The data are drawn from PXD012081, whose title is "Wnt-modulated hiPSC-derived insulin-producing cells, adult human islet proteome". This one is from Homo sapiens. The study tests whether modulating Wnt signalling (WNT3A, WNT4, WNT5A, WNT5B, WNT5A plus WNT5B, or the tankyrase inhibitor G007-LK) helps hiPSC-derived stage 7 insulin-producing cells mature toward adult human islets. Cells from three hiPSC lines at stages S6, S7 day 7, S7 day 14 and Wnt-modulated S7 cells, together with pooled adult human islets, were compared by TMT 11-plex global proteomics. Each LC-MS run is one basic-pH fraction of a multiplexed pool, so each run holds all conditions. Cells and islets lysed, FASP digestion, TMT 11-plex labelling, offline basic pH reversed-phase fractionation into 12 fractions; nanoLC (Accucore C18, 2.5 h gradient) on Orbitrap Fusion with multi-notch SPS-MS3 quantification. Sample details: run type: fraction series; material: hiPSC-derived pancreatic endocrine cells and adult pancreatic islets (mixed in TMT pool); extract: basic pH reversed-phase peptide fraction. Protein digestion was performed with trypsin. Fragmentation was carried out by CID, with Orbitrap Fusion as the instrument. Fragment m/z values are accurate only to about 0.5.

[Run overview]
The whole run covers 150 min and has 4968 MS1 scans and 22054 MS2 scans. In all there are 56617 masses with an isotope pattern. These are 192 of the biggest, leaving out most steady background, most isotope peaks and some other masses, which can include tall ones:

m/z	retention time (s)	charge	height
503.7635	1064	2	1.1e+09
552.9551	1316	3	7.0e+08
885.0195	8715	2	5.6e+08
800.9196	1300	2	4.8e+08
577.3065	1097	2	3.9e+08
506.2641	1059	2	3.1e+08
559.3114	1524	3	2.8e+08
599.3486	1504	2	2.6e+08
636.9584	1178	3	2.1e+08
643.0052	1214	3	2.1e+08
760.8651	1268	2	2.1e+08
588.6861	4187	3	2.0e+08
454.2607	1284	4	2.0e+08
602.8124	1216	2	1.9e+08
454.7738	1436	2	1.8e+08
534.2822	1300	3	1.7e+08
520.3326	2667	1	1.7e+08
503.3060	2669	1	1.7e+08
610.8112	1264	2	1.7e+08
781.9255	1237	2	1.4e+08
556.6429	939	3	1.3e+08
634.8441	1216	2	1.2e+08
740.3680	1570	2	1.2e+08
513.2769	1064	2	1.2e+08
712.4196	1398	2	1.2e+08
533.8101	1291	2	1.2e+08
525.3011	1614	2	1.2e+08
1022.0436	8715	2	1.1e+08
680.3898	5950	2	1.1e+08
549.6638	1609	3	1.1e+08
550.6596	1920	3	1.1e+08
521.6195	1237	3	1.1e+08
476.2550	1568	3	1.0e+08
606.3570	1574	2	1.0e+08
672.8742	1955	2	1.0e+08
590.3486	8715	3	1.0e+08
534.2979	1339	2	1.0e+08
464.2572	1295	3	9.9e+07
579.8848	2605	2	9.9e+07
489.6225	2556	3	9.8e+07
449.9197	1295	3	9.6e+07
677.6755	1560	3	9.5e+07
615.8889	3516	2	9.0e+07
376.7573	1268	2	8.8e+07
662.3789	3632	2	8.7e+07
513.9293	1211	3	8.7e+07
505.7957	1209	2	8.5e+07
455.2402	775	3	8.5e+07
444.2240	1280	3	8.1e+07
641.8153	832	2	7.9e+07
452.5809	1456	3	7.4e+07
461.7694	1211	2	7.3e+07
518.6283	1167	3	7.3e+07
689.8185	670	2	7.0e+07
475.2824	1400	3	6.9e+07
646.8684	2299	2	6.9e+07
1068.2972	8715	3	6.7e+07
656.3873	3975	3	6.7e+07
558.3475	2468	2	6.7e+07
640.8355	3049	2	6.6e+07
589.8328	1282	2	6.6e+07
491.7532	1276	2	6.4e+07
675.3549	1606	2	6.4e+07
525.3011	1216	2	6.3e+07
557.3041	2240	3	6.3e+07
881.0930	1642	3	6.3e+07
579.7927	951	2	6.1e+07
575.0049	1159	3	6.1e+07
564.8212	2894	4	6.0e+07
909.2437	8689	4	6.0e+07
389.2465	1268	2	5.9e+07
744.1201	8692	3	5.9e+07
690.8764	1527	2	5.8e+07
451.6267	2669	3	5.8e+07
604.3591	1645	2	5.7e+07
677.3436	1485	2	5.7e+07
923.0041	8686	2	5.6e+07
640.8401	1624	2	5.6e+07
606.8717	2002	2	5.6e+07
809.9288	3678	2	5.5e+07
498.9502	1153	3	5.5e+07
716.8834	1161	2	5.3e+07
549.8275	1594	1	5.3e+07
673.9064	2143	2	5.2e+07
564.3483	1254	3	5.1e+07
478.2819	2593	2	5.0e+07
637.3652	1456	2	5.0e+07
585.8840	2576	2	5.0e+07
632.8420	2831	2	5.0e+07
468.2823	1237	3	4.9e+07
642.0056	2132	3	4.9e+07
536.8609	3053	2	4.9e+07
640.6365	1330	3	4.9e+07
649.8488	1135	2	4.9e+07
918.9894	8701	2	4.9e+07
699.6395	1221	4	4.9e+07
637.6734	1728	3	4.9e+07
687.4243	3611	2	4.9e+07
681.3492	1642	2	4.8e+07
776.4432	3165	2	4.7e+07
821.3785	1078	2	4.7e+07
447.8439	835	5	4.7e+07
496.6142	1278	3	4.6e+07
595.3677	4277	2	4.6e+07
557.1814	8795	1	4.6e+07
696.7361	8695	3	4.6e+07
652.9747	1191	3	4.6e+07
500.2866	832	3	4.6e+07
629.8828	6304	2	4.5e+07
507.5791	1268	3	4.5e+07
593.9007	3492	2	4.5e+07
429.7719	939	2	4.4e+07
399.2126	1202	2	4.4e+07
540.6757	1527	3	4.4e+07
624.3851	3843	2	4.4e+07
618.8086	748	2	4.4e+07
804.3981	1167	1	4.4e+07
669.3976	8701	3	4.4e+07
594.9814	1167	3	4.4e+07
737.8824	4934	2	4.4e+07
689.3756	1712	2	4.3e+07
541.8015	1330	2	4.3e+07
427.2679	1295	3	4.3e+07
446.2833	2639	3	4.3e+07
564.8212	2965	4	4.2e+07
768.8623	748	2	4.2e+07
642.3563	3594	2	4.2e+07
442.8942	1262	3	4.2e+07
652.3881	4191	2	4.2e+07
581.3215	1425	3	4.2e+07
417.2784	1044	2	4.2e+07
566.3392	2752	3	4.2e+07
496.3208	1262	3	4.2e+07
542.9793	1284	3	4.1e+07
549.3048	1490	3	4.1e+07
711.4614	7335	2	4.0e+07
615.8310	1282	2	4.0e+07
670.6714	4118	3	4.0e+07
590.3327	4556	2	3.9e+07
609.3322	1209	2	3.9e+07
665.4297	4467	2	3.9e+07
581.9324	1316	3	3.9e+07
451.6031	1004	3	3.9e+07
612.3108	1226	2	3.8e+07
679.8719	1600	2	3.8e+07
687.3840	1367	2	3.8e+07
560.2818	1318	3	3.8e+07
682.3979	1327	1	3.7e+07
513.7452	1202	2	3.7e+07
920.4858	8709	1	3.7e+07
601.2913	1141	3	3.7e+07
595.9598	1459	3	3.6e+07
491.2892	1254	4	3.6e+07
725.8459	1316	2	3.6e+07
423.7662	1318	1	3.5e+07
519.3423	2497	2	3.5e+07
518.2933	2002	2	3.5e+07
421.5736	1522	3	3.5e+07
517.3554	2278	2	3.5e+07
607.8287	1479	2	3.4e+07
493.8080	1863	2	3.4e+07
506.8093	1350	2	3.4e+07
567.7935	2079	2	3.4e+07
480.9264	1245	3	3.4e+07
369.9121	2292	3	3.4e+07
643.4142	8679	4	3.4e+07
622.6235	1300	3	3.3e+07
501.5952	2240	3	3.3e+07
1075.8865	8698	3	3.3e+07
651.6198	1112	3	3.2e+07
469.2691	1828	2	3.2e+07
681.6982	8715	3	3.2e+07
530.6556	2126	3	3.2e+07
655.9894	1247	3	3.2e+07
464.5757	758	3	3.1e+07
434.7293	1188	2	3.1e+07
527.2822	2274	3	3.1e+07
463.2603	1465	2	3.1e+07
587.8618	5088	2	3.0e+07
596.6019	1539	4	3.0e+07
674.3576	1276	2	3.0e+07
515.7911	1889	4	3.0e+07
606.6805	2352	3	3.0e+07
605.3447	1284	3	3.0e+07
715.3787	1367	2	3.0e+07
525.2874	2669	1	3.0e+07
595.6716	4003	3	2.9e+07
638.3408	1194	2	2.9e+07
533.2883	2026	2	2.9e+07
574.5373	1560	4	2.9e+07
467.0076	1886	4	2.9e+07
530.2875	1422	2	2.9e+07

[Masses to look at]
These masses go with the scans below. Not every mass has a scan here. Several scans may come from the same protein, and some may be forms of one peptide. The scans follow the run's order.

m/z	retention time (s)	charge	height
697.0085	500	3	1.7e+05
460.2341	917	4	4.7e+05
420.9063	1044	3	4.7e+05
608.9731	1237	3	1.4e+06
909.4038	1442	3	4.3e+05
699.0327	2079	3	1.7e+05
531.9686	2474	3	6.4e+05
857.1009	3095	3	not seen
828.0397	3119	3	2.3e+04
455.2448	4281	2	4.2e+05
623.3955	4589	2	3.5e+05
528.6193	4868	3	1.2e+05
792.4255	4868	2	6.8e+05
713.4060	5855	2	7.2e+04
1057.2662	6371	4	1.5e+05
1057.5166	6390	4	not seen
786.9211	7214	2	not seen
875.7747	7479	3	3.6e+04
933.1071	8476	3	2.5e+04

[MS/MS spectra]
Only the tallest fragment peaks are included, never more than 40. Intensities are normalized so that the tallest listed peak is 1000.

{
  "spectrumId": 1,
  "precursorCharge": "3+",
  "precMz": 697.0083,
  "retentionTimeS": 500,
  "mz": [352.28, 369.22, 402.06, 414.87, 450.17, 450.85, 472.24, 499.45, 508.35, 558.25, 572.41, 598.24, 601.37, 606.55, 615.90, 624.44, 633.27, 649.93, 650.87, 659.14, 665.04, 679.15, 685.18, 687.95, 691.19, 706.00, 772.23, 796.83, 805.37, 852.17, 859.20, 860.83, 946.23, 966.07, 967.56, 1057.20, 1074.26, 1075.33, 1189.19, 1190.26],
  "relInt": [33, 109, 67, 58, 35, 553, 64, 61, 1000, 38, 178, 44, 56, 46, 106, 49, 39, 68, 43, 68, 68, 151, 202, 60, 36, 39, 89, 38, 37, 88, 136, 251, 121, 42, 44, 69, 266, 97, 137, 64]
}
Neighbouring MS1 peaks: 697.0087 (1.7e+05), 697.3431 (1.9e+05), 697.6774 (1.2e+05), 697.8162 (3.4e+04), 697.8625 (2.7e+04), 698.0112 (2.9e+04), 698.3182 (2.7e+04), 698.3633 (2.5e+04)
Peak identities: 369.22 (y3 +PPR), 598.24 (y5 +TQ), 685.18 (y6 +S), 772.23 (y7 +S), 859.20 (y8 +S), 946.23 (y9 +S), 1074.26 (y10 +Q), 450.85 (b7++), 508.35 (b8++ +D), 572.41 (b9++ +Q), 615.90 (b10++ +S), 659.14 (b11++ +S), 796.83 (b14++ +SST), 860.83 (b15++ +Q), 606.55 (b10-H2O++), 1075.33 (y10 13C)
Proposed peptides:
* [TMT6plex]-RAPSSGDDQSSSSTQPPR (confidence 99%)
From: Chromatin remodeling regulator CECR2 (CECR2, Q9BXF3)

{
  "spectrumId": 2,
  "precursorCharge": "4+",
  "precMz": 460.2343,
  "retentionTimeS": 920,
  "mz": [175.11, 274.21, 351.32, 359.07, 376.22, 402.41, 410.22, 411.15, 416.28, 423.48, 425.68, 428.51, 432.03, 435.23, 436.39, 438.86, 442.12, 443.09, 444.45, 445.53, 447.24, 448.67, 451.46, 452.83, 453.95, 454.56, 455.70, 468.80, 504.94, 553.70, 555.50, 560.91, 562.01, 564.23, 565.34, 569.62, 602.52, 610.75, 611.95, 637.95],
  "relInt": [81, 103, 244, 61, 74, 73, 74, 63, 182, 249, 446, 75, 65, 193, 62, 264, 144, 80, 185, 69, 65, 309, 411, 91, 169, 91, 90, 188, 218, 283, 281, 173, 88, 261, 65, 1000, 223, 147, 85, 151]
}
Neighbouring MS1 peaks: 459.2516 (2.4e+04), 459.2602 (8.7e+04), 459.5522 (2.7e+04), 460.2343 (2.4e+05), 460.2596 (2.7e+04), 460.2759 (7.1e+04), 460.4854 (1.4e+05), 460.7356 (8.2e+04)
Peak identities: 175.11 (y1 +R), 435.23 (y3 +ME), 564.23 (y4 +E), 351.32 (y5++ +H), 423.48 (b3++ +[TMT6plex]-EK[TMT6plex]E), 504.94 (b4++ +Y), 569.62 (b5++ +E), 637.95 (b6++ +H), 425.68 (b6+++), 468.80 (b7+++ +E), 555.50 (b9+++ +ME), 436.39 (y3 13C), 565.34 (y4 13C)
Proposed peptides:
* [TMT6plex]-EK[TMT6plex]EYEHEMER (confidence 99%)
From: Max-binding protein MNT (MNT, Q99583)

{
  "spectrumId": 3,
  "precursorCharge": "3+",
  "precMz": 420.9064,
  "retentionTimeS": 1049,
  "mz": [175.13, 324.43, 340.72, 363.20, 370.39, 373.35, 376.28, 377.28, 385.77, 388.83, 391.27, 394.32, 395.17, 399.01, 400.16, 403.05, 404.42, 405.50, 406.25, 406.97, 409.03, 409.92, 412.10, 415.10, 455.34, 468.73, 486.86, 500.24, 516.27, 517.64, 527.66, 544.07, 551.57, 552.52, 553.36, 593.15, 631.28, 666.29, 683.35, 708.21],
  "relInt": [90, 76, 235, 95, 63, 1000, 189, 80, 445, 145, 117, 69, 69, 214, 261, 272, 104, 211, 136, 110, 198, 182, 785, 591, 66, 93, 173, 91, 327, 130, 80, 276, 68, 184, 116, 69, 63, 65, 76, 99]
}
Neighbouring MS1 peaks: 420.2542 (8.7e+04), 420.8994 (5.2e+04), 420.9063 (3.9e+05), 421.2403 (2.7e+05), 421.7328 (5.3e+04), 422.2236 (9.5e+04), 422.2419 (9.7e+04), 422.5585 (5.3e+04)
Peak identities: 175.13 (y1 +R), 516.27 (y4 +VQN), 631.28 (y5 +D), 486.86 (b6++), 544.07 (b7++ +N), 400.16 (y3-NH3), 500.24 (b2-NH3), 415.10 (precursor-H2O+++)
Proposed peptides:
* [TMT6plex]-RMIDVQNR (confidence 98%)
From: GDP-L-fucose synthase (GFUS, Q13630)

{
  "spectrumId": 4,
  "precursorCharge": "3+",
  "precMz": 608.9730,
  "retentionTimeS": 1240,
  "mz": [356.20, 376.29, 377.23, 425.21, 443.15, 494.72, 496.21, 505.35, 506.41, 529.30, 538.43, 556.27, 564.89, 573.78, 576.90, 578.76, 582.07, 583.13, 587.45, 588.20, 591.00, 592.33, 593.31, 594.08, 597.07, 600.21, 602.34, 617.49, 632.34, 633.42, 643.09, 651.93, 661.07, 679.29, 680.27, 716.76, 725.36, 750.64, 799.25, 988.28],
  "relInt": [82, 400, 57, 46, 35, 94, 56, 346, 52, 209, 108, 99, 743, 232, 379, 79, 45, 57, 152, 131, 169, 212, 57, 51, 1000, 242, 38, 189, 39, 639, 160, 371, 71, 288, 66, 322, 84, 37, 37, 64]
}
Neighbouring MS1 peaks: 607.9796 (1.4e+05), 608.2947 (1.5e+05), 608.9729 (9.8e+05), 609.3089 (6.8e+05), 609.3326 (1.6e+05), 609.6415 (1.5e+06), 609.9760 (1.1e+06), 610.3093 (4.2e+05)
Peak identities: 376.29 (y1 +K[TMT6plex]), 505.35 (y2 +E), 592.33 (y3 +S), 679.29 (y4 +S), 597.07 (y9++), 633.42 (b4), 494.72 (b7++ +PEE), 538.43 (b8++ +S), 573.78 (b9++ +A), 617.49 (b10++ +S), 725.36 (b12++ +SE), 529.30 (b8-H2O++), 564.89 (b9-H2O++), 651.93 (b11-H2O++), 377.23 (y1 13C), 506.41 (y2 13C), 593.31 (y3 13C), 680.27 (y4 13C)
Proposed peptides:
* [TMT6plex]-SC[Carbamidomethyl]GVPEESASSEK[TMT6plex] (confidence 99%)
From: DDB1- and CUL4-associated factor 6 (DCAF6, Q58WW2)

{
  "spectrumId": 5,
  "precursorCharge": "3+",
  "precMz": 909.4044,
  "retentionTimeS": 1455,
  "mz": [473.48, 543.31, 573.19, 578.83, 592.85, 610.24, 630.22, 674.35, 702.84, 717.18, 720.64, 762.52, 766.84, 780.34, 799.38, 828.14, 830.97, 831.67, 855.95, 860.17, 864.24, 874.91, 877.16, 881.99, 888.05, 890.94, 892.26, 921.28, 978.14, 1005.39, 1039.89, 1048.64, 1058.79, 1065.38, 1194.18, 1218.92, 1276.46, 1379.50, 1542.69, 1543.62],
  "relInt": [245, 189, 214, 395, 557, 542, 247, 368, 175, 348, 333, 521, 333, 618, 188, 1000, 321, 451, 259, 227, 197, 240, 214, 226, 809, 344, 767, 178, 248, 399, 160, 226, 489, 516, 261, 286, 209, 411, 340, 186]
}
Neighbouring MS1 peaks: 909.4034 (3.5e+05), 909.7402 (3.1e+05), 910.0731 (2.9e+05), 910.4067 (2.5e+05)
Peak identities: 573.19 (y5), 630.22 (y6 +G), 717.18 (y7 +S), 864.24 (y8 +F), 921.28 (y9 +G), 1065.38 (y11 +SG), 1379.50 (y14 +GQE), 1542.69 (y15 +Y), 1058.79 (y21++), 610.24 (b3 +[TMT6plex]-QDH), 543.31 (b8++), 592.85 (b9++ +V), 674.35 (b10++ +Y), 702.84 (b11++ +G), 766.84 (b12++ +Q), 831.67 (b13++ +E), 874.91 (b14++ +S), 1005.39 (b17++ +GGF), 1048.64 (b18++ +S), 1218.92 (b22++), 1276.46 (b23++ +N[Deamidated]), 1039.89 (b18-H2O++), 1543.62 (y15 13C)
Proposed peptides:
* [TMT6plex]-QDHPSSM[Oxidation]GVYGQESGGFSGPGEN[Deamidated]R (confidence 80%)
* [TMT6plex]-QDHP[Oxidation]SSMGVYGQESGGFSGPGEN[Deamidated]R (confidence 20%)
The doubt is over which residue is modified.
From: RNA-binding protein EWS (EWSR1, Q01844)

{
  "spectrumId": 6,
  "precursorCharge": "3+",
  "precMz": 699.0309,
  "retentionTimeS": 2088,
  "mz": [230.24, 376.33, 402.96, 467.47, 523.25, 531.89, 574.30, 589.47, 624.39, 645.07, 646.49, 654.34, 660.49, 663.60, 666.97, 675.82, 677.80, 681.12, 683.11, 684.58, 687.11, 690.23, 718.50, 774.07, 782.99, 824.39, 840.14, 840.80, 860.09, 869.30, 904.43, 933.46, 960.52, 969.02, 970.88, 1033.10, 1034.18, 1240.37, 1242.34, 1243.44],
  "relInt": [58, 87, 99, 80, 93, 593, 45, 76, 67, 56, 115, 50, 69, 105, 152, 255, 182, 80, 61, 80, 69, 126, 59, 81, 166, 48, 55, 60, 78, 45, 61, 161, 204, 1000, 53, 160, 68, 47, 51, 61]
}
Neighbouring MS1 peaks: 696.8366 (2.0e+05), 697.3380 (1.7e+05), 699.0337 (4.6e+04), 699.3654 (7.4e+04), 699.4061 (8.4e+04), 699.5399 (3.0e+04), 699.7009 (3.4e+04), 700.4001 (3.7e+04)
Peak identities: 376.33 (y1 +K[TMT6plex]), 402.96 (y3++ +AK[TMT6plex]), 933.46 (y4 +E), 467.47 (y4++), 531.89 (y5++ +E), 589.47 (y6++ +D), 718.50 (y8++ +EE), 782.99 (y9++ +E), 660.49 (b3 +[TMT6plex]-WDE), 646.49 (b8++), 774.07 (y9-H2O++), 523.25 (y5-NH3++ or y5-H2O++)
Proposed peptides:
* [TMT6plex]-WDEEEDEEAK[TMT6plex]K[TMT6plex] (confidence 99%)
From: Filamin-A (FLNA, P21333)

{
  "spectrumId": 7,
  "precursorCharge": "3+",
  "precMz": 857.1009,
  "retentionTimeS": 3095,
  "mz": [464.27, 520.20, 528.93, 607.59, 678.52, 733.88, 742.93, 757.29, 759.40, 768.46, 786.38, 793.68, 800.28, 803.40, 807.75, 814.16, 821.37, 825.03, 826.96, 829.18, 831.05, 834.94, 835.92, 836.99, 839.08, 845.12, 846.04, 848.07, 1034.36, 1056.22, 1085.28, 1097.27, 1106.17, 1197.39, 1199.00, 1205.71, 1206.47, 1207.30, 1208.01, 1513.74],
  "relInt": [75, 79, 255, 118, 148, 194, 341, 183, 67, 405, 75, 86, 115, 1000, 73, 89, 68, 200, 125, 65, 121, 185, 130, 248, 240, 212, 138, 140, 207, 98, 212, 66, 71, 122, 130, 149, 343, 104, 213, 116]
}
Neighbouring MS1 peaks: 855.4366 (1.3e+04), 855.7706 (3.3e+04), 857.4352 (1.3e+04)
Peak identities: 520.20 (y3 +SGK[TMT6plex]), 528.93 (y8++), 678.52 (y11++ +LAD), 742.93 (y12++ +E), 800.28 (y13++ +D), 1513.74 (b11), 757.29 (b11++), 733.88 (y12-H2O++), 786.38 (a5), 607.59 (y4 or b8++)
Proposed peptides:
* [TMT6plex]-QAQQERDELADEIANSSGK[TMT6plex] with a sodium ion in place of a proton (+21.982 Da); the site is not settled (confidence 90%)
From: Myosin-9 (MYH9, P35579)

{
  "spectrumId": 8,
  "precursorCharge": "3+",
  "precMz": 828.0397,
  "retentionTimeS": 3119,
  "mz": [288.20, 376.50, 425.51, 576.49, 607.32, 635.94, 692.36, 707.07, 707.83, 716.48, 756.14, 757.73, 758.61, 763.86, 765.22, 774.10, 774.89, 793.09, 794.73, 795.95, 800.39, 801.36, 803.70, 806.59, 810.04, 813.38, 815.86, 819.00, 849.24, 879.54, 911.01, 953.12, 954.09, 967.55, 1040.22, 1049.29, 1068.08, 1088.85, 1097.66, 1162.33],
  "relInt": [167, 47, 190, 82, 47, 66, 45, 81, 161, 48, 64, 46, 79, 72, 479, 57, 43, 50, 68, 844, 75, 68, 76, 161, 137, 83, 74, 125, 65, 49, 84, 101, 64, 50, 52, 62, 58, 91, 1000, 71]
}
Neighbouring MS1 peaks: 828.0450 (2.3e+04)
Peak identities: 288.20 (y2 +IR), 953.12 (y7), 849.24 (b6), 425.51 (b6++), 576.49 (b9++ +TSN), 707.83 (b11++ +FD), 765.22 (b12++ +D), 911.01 (b14++ +YE), 1097.66 (b17++ +EED), 1088.85 (b17-NH3++ or b17-H2O++), 954.09 (y7 13C)
Proposed peptides:
* [TMT6plex]-FRGSGDTSNFDDYEEEDIR via the M+1 peak (confidence 85%)
From: cAMP-dependent protein kinase catalytic subunit beta (PRKACB, P22694)

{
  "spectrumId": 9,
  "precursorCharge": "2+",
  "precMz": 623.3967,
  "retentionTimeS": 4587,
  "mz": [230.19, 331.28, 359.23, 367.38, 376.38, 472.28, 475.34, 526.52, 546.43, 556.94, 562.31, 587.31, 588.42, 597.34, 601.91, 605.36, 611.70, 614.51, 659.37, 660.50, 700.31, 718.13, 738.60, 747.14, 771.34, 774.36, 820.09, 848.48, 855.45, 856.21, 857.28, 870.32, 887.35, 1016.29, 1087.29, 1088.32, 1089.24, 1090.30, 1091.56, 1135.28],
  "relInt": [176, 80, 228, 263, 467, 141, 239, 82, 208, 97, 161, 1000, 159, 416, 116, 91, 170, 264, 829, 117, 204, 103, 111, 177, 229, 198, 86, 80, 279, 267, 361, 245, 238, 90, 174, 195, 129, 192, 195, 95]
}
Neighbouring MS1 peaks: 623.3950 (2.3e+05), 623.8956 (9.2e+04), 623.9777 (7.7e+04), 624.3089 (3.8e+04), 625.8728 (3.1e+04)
Peak identities: 376.38 (y1 +K[TMT6plex]), 475.34 (y2 +V), 546.43 (y3 +A), 659.37 (y4 +L), 774.36 (y5 +D), 887.35 (y6 +L), 472.28 (b2 +[TMT6plex]-EL), 587.31 (b3 +D), 700.31 (b4 +L), 771.34 (b5 +A), 870.32 (b6 +V), 331.28 (a1), 359.23 (b1 or y1-NH3), 614.51 (precursor-H2O++), 588.42 (b3 13C), 660.50 (y4 13C)
Proposed peptides:
* [TMT6plex]-ELDLAVK[TMT6plex] (confidence 99%)
From: Tetratricopeptide repeat protein 38 (TTC38, Q5R3I4)

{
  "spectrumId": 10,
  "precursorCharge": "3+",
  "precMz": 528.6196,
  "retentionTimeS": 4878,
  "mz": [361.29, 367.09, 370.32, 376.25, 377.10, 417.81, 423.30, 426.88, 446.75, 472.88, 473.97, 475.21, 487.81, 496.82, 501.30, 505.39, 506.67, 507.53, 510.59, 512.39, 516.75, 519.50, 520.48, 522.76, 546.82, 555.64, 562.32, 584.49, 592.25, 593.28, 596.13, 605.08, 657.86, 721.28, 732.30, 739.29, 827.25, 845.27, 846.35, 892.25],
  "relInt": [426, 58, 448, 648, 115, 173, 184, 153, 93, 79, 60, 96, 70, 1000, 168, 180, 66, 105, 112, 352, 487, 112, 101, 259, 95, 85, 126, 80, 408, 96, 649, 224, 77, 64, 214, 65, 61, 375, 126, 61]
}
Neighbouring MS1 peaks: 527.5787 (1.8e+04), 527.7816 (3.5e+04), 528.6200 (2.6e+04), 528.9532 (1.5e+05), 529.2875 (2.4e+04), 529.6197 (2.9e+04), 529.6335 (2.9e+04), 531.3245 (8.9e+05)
Peak identities: 376.25 (y1 +K[TMT6plex]), 505.39 (y2 +E), 592.25 (y3 +S), 739.29 (y4 +M[Oxidation]), 370.32 (y4++), 426.88 (y5++ +I), 555.64 (y7++ +EE), 732.30 (b4), 367.09 (b4++), 845.27 (b5 +I), 423.30 (b5++), 496.82 (b6++ +M[Oxidation]), 721.28 (y4-H2O), 417.81 (y5-H2O++), 546.82 (y7-H2O++), 487.81 (b6-H2O++), 522.76 (precursor-H2O+++), 377.10 (y1 13C), 593.28 (y3 13C), 846.35 (b5 13C)
Proposed peptides:
* [TMT6plex]-LMEEIM[Oxidation]SEK[TMT6plex] (confidence 99%)
From: Probable ATP-dependent RNA helicase DDX5 (DDX5, P17844)

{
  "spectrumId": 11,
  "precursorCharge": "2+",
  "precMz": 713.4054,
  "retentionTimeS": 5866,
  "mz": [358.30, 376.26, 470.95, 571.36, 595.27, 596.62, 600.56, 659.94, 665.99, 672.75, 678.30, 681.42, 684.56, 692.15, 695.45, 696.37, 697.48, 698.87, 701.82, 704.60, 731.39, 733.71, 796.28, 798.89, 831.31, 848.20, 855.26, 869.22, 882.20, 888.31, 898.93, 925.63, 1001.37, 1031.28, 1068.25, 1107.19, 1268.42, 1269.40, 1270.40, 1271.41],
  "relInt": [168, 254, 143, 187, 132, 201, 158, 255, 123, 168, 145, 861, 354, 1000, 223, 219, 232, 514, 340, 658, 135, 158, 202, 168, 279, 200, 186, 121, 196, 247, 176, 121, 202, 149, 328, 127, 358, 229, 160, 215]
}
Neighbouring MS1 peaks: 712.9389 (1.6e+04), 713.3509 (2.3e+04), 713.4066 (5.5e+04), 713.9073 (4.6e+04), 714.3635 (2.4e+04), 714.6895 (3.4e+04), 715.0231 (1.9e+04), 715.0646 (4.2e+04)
Peak identities: 595.27 (y5), 855.26 (y7 +LF), 1068.25 (y10 +GGV), 571.36 (b4), 831.31 (b6 +LF), 888.31 (b7 +G), 1001.37 (b8 +L), 704.60 (precursor-H2O++)
Proposed peptides:
* [TMT6plex]-QGGVLFGLYSR (confidence 99%)
From: Thrombospondin-3 (THBS3, P49746)

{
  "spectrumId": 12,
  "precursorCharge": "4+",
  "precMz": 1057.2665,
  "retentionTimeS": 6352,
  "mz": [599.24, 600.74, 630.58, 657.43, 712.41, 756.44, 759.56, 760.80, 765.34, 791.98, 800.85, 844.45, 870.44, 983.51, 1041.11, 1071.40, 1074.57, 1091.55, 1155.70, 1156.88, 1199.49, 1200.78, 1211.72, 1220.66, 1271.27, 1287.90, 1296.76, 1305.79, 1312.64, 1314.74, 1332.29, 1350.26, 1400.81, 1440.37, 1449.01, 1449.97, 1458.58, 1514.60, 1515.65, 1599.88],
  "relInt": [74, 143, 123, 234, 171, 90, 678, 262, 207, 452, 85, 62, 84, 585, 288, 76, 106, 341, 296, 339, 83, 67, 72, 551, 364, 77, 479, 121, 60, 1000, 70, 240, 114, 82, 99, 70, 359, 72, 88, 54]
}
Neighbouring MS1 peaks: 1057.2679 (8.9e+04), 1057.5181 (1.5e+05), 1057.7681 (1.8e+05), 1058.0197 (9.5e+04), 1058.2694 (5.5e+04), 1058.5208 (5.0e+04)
Peak identities: 599.24 (y10++), 1155.70 (y20++), 1514.60 (y27++), 1156.88 (y31+++), 630.58 (b4), 759.56 (b5 +E), 1071.40 (b8 +PSQ), 1199.49 (b9 +Q), 1312.64 (b10 +L), 1599.88 (b13 +DTA), 1515.65 (b26++), 1449.01 (y26-H2O++ or y26-NH3++)
Proposed peptides:
* [TMT6plex]-TLSVEPSQQLDTASTEETDPETSQPEPNRPSELDLR (confidence 60%)
From: Gem-associated protein 5 (GEMIN5, Q8TEQ6), if the peptide is right

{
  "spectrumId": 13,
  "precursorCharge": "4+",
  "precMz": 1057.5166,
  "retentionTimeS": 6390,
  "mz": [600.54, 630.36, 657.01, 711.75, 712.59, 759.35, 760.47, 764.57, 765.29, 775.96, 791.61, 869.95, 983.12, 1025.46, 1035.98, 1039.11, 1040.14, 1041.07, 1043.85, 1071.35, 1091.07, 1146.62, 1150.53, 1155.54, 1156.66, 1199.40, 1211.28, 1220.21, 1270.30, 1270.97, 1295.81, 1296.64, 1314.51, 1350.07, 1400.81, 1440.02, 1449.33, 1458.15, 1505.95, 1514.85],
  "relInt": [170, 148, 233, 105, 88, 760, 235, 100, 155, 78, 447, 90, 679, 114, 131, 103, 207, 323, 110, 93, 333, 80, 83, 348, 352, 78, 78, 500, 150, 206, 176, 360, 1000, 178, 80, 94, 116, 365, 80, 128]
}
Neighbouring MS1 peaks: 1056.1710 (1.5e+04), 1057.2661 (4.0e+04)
Peak identities: 775.96 (y13++), 869.95 (y15++ +TS), 983.12 (y17++ +PE), 1091.07 (y19++ +TD), 1155.54 (y20++ +E), 1220.21 (y21++ +E), 1270.97 (y22++ +T), 1314.51 (y23++ +S), 1350.07 (y24++ +A), 1458.15 (y26++ +DT), 1156.66 (y31+++), 630.36 (b4), 759.35 (b5 +E), 1071.35 (b8 +PSQ), 1199.40 (b9 +Q), 600.54 (b9++), 657.01 (b10++ +L), 1146.62 (y20-H2O++), 1211.28 (y21-H2O++), 760.47 (b5 13C)
Proposed peptides:
* [TMT6plex]-TLSVEPSQQLDTASTEETDPETSQPEPNRPSELDLR via the M+1 peak (confidence 85%)
From: Gem-associated protein 5 (GEMIN5, Q8TEQ6)

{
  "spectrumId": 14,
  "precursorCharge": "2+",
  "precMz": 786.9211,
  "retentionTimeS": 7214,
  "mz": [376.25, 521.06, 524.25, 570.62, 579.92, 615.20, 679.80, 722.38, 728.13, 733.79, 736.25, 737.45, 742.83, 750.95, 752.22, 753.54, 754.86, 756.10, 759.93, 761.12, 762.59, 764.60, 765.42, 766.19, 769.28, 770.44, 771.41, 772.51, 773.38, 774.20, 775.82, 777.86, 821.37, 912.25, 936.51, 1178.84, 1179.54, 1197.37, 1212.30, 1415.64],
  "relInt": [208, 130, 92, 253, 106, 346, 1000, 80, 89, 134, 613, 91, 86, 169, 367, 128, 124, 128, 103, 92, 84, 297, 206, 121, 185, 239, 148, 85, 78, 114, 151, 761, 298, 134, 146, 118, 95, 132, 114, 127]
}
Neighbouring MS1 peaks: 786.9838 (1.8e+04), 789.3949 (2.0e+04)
Peak identities: 376.25 (y1 +K[TMT6plex]), 821.37 (y4 +C[Carbamidomethyl]WV), 936.51 (y5 +D), 1212.30 (y7 +YI), 524.25 (b2 +[TMT6plex]-MY), 752.22 (b4 +ID), 912.25 (b5 +C[Carbamidomethyl]), 1197.37 (b7 +WV), 1179.54 (b7-H2O), 777.86 (precursor-H2O++)
Proposed peptides:
* [TMT6plex]-MYIDC[Carbamidomethyl]WVK[TMT6plex] (confidence 99%)
From: Interferon-related developmental regulator 1 (IFRD1, O00458)

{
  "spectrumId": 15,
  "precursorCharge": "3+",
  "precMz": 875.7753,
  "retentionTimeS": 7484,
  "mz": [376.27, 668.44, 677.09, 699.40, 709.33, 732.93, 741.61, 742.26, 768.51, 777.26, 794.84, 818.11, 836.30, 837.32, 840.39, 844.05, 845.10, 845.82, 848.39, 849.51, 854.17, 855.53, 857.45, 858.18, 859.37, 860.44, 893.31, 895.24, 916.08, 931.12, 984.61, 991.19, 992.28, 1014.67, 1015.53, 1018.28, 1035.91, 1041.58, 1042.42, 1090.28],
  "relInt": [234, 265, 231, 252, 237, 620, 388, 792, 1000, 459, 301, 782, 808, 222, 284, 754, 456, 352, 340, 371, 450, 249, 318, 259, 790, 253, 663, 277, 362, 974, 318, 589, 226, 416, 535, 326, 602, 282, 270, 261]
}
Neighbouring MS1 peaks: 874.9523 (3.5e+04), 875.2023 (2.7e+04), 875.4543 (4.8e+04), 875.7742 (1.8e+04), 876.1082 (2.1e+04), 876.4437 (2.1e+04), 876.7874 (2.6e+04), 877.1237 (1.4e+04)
Peak identities: 777.26 (y6), 991.19 (y8 +TL), 1090.28 (y9 +V), 895.24 (y16++), 699.40 (b4), 836.30 (b5 +H), 668.44 (b10++), 732.93 (b11++ +E), 768.51 (b12++ +A), 818.11 (b13++ +V), 837.32 (b5 13C), 992.28 (y8 13C)
Proposed peptides:
* [TMT6plex]-VQELHPESGEEAVTLVEDMQR (confidence 90%)
From: Zinc finger protein 263 (ZNF263, O14978)

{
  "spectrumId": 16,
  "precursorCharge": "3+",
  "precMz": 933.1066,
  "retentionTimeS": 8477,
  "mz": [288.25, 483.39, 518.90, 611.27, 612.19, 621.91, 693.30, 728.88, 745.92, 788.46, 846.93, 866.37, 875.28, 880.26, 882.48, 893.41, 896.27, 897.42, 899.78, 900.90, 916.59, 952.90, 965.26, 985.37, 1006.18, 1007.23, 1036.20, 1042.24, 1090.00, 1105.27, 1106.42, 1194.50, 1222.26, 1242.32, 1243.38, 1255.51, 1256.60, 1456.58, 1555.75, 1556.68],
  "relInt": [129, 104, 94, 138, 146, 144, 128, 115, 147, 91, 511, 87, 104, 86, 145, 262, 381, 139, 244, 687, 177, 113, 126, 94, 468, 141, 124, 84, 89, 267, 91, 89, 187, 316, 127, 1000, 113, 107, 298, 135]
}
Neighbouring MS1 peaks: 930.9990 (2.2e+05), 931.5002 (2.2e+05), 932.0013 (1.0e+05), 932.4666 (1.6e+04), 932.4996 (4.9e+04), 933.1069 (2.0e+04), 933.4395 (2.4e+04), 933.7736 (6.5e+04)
Peak identities: 893.41 (y7), 1006.18 (y8 +L), 1105.27 (y9 +V), 1242.32 (y10 +H), 621.91 (y10++), 788.46 (y13++ +YAV), 916.59 (y16++ +AGE), 611.27 (b2 +[TMT6plex]-YW[Dioxidation]), 965.26 (b5 +PQE), 1036.20 (b6 +A), 1222.26 (b8 +GE), 693.30 (b9++ +Y), 1456.58 (b10 +A), 728.88 (b10++), 1555.75 (b11 +V), 846.93 (b12++ +H), 896.27 (b13++ +V), 952.90 (b14++ +L), 1090.00 (b16++ +C[Carbamidomethyl]N), 1255.51 (b19++ +SED), 1007.23 (y8 13C), 1106.42 (y9 13C), 1243.38 (y10 13C), 1556.68 (b11 13C)
Proposed peptides:
* [TMT6plex]-YW[Dioxidation]PQEAGEYAVHVLC[Carbamidomethyl]NSEDIR (confidence 85%)
From: Filamin-A (FLNA, P21333)

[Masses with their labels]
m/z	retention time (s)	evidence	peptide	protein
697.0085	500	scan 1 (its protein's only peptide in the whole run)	[TMT6plex]-RAPSSGDDQSSSSTQPPR	CECR2 (rests on one peptide)
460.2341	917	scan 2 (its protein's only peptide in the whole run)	[TMT6plex]-EK[TMT6plex]EYEHEMER	MNT (rests on one peptide)
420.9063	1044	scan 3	[TMT6plex]-RMIDVQNR	GFUS
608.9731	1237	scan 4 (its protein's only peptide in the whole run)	[TMT6plex]-SC[Carbamidomethyl]GVPEESASSEK[TMT6plex]	DCAF6 (rests on one peptide)
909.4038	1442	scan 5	[TMT6plex]-QDHPSSM[Oxidation]GVYGQESGGFSGPGEN[Deamidated]R (site uncertain)	EWSR1
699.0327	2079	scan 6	[TMT6plex]-WDEEEDEEAK[TMT6plex]K[TMT6plex]	FLNA
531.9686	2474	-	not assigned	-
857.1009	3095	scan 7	[TMT6plex]-QAQQERDELADEIANSSGK[TMT6plex] with a sodium ion in place of a proton (+21.982 Da) (unlocalised)	MYH9
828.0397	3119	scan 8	[TMT6plex]-FRGSGDTSNFDDYEEEDIR via the M+1 peak	PRKACB
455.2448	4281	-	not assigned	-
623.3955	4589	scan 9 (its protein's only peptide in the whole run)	[TMT6plex]-ELDLAVK[TMT6plex]	TTC38 (rests on one peptide)
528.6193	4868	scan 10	[TMT6plex]-LMEEIM[Oxidation]SEK[TMT6plex]	DDX5
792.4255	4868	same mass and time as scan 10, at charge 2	[TMT6plex]-LMEEIM[Oxidation]SEK[TMT6plex]	DDX5
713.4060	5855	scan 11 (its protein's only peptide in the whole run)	[TMT6plex]-QGGVLFGLYSR	THBS3 (rests on one peptide)
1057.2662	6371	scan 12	[TMT6plex]-TLSVEPSQQLDTASTEETDPETSQPEPNRPSELDLR (uncertain)	GEMIN5, if the peptide is right
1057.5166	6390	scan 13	[TMT6plex]-TLSVEPSQQLDTASTEETDPETSQPEPNRPSELDLR via the M+1 peak	GEMIN5
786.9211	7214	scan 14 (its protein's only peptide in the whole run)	[TMT6plex]-MYIDC[Carbamidomethyl]WVK[TMT6plex]	IFRD1 (rests on one peptide)
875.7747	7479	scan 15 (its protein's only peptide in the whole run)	[TMT6plex]-VQELHPESGEEAVTLVEDMQR	ZNF263 (rests on one peptide)
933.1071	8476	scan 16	[TMT6plex]-YW[Dioxidation]PQEAGEYAVHVLC[Carbamidomethyl]NSEDIR	FLNA

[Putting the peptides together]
- Scans 6 and 16: 2 peptides of Filamin-A (FLNA, P21333). These scans cover residues 155-165 and 635-655 of its 2647 residues.